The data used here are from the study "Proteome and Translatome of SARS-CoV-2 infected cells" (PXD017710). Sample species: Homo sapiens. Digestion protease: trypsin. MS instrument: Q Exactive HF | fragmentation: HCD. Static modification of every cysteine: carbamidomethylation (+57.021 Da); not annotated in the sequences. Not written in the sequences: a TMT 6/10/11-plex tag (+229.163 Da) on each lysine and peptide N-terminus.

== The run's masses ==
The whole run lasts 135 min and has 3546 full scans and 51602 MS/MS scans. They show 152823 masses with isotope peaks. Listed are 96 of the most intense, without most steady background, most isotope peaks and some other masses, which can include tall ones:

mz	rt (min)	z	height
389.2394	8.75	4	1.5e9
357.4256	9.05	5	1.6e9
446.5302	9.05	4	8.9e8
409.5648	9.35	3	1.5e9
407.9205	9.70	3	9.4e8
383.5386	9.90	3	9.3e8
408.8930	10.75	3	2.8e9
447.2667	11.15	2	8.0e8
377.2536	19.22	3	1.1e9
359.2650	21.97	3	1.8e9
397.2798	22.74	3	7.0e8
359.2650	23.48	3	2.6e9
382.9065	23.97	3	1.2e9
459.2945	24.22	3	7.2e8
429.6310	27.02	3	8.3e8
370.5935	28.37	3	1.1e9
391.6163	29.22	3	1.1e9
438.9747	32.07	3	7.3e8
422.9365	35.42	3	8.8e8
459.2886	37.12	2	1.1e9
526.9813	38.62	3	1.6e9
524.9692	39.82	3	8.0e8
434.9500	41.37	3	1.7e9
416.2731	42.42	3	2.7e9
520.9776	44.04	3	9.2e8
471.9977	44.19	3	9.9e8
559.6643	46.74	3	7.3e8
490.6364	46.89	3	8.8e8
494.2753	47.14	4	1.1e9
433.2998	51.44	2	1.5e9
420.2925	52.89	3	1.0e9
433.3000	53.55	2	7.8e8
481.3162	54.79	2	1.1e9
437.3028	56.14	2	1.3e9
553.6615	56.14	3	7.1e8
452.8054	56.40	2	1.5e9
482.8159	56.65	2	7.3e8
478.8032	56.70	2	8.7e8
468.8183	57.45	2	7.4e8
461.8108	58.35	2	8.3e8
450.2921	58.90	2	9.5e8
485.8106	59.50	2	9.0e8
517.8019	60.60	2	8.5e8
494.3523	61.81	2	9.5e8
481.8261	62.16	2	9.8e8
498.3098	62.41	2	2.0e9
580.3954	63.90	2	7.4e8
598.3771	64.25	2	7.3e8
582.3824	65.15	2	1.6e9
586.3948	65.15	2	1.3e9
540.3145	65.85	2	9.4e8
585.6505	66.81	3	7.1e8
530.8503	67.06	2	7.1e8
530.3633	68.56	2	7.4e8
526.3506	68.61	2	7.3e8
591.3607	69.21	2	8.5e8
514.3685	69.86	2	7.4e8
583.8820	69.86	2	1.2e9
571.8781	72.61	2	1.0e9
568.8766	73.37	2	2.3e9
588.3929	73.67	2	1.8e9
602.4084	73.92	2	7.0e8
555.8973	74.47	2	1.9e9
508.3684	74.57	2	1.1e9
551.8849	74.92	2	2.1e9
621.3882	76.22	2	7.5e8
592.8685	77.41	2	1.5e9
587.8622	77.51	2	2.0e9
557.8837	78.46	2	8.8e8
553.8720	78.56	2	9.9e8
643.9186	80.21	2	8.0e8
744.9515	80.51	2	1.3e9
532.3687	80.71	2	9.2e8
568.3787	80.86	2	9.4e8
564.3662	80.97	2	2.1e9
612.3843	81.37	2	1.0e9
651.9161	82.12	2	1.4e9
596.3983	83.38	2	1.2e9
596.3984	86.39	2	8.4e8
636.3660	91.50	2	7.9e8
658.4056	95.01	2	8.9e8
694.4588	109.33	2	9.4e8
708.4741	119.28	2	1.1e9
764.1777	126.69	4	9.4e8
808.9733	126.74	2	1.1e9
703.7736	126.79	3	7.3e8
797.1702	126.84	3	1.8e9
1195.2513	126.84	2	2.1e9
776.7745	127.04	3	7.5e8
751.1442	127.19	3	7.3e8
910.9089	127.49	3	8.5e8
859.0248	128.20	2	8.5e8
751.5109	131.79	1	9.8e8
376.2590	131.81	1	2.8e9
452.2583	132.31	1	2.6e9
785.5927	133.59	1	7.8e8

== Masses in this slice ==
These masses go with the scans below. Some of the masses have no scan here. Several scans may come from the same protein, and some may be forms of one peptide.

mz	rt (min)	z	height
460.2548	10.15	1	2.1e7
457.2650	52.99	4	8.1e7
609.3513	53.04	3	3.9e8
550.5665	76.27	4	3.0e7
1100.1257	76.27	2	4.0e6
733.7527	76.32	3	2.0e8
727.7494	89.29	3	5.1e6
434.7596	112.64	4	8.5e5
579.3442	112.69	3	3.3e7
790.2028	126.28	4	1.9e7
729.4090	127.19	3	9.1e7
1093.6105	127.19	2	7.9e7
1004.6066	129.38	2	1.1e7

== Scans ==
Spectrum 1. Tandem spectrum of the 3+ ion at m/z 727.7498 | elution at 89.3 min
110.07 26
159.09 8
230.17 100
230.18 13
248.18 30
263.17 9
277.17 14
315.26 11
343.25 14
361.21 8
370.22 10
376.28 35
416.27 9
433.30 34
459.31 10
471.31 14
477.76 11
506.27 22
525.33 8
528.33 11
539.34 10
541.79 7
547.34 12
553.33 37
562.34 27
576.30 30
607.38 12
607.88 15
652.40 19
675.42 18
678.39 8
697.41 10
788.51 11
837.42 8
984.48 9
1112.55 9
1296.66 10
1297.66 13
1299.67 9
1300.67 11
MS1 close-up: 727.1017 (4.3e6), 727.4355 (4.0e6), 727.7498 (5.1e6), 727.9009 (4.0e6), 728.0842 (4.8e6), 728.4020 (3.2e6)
Hits:
1) VSHVSTGGGAS[Dehydrated]LELLEGK (prob. 90%)
Explained peaks:
110.07: immonium H
230.17: tag ion
277.17: b3++
361.21: b5-H2O++
370.22: b5++
376.28: y1
416.27: b2
433.30: y2
477.76: b8++
506.27: b9++
525.33: a3
541.79: b10++
553.33: b3
562.34: y3
576.30: b11++
652.40: b4
675.42: y4
788.51: y5

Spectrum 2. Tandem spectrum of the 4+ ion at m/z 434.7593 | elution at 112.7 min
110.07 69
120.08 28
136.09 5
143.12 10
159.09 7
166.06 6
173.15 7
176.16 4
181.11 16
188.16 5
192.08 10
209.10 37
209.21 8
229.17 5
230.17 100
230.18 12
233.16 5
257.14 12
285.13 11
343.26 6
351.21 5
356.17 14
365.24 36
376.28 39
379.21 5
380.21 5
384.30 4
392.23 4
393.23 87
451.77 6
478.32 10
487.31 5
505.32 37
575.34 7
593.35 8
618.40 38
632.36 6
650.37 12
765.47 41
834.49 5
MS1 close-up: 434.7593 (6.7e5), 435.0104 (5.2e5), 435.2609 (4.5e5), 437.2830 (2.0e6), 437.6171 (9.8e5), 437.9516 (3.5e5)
Hits:
1) YLSGIAHFLEK (prob. 99%)
Explained peaks:
110.07: immonium H
120.08: immonium F
181.11: internal AH-CO
209.10: internal AH
230.17: tag ion
257.14: internal HF-CO
285.13: internal HF
356.17: internal AHF
365.24: a1
376.28: y1
379.21: internal GIAH
393.23: b1
451.77: y5++
478.32: a2
487.31: y2-H2O
505.32: y2
575.34: b3-H2O
593.35: b3
618.40: y3
632.36: b4-H2O
650.37: b4
765.47: y4
834.49: b6

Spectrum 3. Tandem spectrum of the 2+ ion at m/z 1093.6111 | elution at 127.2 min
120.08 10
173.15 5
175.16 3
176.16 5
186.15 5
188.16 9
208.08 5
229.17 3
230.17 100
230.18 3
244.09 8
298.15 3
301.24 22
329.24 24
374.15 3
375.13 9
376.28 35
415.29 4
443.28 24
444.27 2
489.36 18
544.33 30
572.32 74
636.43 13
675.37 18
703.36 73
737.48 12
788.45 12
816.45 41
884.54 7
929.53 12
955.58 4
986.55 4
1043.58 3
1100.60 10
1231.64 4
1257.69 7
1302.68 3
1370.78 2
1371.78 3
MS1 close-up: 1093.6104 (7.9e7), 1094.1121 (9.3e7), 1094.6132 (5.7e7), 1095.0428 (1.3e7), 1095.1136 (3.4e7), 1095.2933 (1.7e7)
Hits:
1) VNEMIIGGGMAFTFLK (prob. 99%)
Explained peaks:
120.08: immonium F
230.17: tag ion
244.09: internal NE
301.24: a1
329.24: b1
375.13: internal NEM
376.28: y1
415.29: a2
443.28: b2
489.36: y2
544.33: a3
572.32: b3
636.43: y3
675.37: a4
703.36: b4
737.48: y4
788.45: a5
816.45: b5
884.54: y5
929.53: b6
955.58: y6
986.55: b7
1043.58: b8
1100.60: b9
1231.64: b10
1257.69: y10
1302.68: b11
1370.78: y11
1371.78: y11 M+1

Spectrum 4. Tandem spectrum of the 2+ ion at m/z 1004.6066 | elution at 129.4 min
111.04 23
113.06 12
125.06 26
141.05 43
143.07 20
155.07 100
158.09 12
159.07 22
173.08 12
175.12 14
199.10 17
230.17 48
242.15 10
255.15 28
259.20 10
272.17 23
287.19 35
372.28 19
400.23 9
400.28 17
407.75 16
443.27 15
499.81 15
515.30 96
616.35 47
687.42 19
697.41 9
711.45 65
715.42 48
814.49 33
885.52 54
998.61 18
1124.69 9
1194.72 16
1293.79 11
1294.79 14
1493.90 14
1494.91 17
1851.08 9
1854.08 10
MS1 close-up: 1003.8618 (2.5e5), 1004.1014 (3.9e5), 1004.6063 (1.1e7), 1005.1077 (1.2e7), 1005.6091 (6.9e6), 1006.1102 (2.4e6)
Hits:
1) GLDTVVALLADVVLQPR (prob. 99%)
Explained peaks:
158.09: y1-NH3
175.12: y1
230.17: tag ion
242.15: internal LQ
255.15: y2-NH3
259.20: a1
272.17: y2
287.19: b1
372.28: a2
400.23: y3
400.28: b2
515.30: b3
616.35: b4
687.42: a5
697.41: b5-H2O
711.45: y6
715.42: b5
814.49: b6
885.52: b7
998.61: b8
1194.72: y11
1293.79: y12
1294.79: y12 M+1
1493.90: y14
1494.91: y14 M+1

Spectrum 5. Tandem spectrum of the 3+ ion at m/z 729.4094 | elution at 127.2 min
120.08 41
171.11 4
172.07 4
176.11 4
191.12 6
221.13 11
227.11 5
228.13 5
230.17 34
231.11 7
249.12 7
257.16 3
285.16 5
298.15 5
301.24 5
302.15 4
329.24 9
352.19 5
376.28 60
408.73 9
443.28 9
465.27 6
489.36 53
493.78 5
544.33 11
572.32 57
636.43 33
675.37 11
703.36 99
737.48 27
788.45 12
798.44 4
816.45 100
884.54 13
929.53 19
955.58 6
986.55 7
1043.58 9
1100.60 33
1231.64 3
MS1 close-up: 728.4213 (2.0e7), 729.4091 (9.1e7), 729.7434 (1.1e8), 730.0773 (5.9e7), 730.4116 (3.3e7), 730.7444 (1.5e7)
Same neutral mass as scan 3, at another charge and at about the same time. The peaks in common include that scan's b9, b10, y1, y2, y3, y4, y5 and y6.
Hits:
1) VNEMIIGGGMAFTFLK (prob. 99%)
Explained peaks:
120.08: immonium F
171.11: internal IG
172.07: internal GGG
221.13: internal FT-CO
228.13: internal IGG
230.17: tag ion
231.11: internal FT-H2O
249.12: internal FT
285.16: internal IGGG
301.24: a1
329.24: b1
376.28: y1
443.28: b2
489.36: y2
544.33: a3
572.32: b3
636.43: y3
675.37: a4
703.36: b4
737.48: y4
788.45: a5
798.44: b5-H2O
816.45: b5
884.54: y5
929.53: b6
955.58: y6
986.55: b7
1043.58: b8
1100.60: b9
1231.64: b10

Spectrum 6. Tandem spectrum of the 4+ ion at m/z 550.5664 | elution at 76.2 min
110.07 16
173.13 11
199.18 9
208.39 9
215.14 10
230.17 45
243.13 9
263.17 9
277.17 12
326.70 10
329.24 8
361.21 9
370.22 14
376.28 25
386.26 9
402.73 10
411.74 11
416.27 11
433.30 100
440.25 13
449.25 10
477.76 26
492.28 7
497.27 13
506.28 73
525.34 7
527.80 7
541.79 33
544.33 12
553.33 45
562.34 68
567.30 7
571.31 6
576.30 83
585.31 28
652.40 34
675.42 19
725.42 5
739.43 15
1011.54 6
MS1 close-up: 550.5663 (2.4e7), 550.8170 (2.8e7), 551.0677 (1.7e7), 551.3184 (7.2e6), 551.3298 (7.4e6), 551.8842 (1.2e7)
Compared with scan 1, the neutral mass is about 18.01 Da heavier. Recurring here: scan 1's b5++, b8++, b9++, b10++, y1, y2, y3 and y4. Shifted by that mass, divided by the ion's charge: that scan's b11++ to 585.31.
Hits:
1) VSHVSTGGGASLELLEGK (prob. 99%)
Explained peaks:
110.07: immonium H
215.14: internal LE-CO
230.17: tag ion
243.13: internal LE
277.17: b3++
326.70: b4++
329.24: b1
361.21: b5-H2O++
370.22: b5++
376.28: y1
411.74: b6-H2O++
416.27: b2
433.30: y2
440.25: b7-H2O++
449.25: b7++
477.76: b8++
497.27: b9-H2O++
506.28: b9++
525.34: a3
541.79: b10++
544.33: y3-H2O
553.33: b3
562.34: y3
576.30: b11-H2O++
585.31: b11++
652.40: b4
675.42: y4
739.43: b5
1011.54: b9

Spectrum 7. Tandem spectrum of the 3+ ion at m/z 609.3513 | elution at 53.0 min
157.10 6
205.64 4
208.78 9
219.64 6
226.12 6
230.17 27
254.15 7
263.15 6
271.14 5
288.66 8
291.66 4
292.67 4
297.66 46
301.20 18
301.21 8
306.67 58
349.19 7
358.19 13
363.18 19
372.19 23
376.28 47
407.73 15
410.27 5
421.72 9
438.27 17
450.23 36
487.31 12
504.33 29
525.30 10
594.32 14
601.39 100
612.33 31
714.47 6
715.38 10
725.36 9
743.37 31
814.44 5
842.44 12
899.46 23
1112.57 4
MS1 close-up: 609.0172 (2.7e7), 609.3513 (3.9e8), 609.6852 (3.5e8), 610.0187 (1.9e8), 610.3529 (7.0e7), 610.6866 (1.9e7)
Hits:
1) AHSSMVGVNLPQK (prob. 99%)
Explained peaks:
157.10: internal VG
219.64: b2++
226.12: internal PQ
230.17: tag ion
254.15: b3-H2O++
263.15: b3++
271.14: internal GVN
297.66: b4-H2O++
301.20: y3++
301.21: b1
306.67: b4++
363.18: b5-H2O++
372.19: b5++
376.28: y1
410.27: a2
421.72: b6++
438.27: b2
450.23: b7++
487.31: y2-NH3
504.33: y2
525.30: b3
594.32: b4-H2O
601.39: y3
612.33: b4
714.47: y4
715.38: a5
725.36: b5-H2O
743.37: b5
814.44: a6
842.44: b6
899.46: b7
1112.57: b9

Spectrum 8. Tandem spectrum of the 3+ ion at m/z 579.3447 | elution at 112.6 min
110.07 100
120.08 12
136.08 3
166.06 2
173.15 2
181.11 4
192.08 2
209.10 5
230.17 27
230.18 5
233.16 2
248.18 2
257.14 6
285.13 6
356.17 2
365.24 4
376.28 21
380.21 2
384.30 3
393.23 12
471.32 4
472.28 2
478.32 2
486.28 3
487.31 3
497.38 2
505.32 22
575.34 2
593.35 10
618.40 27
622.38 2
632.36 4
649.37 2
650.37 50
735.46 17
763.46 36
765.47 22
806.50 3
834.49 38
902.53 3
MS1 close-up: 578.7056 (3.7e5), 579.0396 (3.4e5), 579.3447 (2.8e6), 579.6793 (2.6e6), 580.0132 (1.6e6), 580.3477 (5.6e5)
The same neutral mass as scan 2, at another charge and at about the same time. Recurring here: scan 2's b1, b3, b4, b6, y1, y2, y3 and y4.
Hits:
1) YLSGIAHFLEK (prob. 99%)
Explained peaks:
110.07: immonium H
120.08: immonium F
136.08: immonium Y
181.11: internal AH-CO
209.10: internal AH
230.17: tag ion
257.14: internal HF-CO
285.13: internal HF
356.17: internal AHF
365.24: a1
376.28: y1
393.23: b1
478.32: a2
486.28: b7++
487.31: y2-H2O
505.32: y2
575.34: b3-H2O
593.35: b3
618.40: y3
622.38: a4
632.36: b4-H2O
650.37: b4
735.46: a5
763.46: b5
765.47: y4
806.50: a6
834.49: b6
902.53: y5

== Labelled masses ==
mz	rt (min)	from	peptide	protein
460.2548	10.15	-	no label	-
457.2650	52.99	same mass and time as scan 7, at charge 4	AHSSMVGVNLPQK	PGK1
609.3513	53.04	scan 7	AHSSMVGVNLPQK	PGK1
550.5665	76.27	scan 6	VSHVSTGGGASLELLEGK	PGK1 (or a close relative)
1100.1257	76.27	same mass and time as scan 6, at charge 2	VSHVSTGGGASLELLEGK	PGK1 (or a close relative)
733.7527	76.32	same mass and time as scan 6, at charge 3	VSHVSTGGGASLELLEGK	PGK1 (or a close relative)
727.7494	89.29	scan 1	VSHVSTGGGAS[Dehydrated]LELLEGK	PGK1 (or a close relative)
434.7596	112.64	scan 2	YLSGIAHFLEK	PMPCA
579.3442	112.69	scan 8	YLSGIAHFLEK	PMPCA
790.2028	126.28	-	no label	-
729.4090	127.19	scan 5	VNEMIIGGGMAFTFLK	PGK1
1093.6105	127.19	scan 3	VNEMIIGGGMAFTFLK	PGK1
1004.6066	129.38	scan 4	GLDTVVALLADVVLQPR	PMPCA

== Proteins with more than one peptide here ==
- Scans 1, 3, 5, 6 and 7: 3 peptides of Phosphoglycerate kinase 1 (PGK1, P00558). These scans cover residues 172-184, 231-246 and 389-406 of its 417 residues. 1 of the peptides could also come from a close relative.
- Scans 2, 4 and 8: 2 peptides of Mitochondrial-processing peptidase subunit alpha (PMPCA, Q10713). These scans cover residues 104-114 and 159-175 of its 525 residues.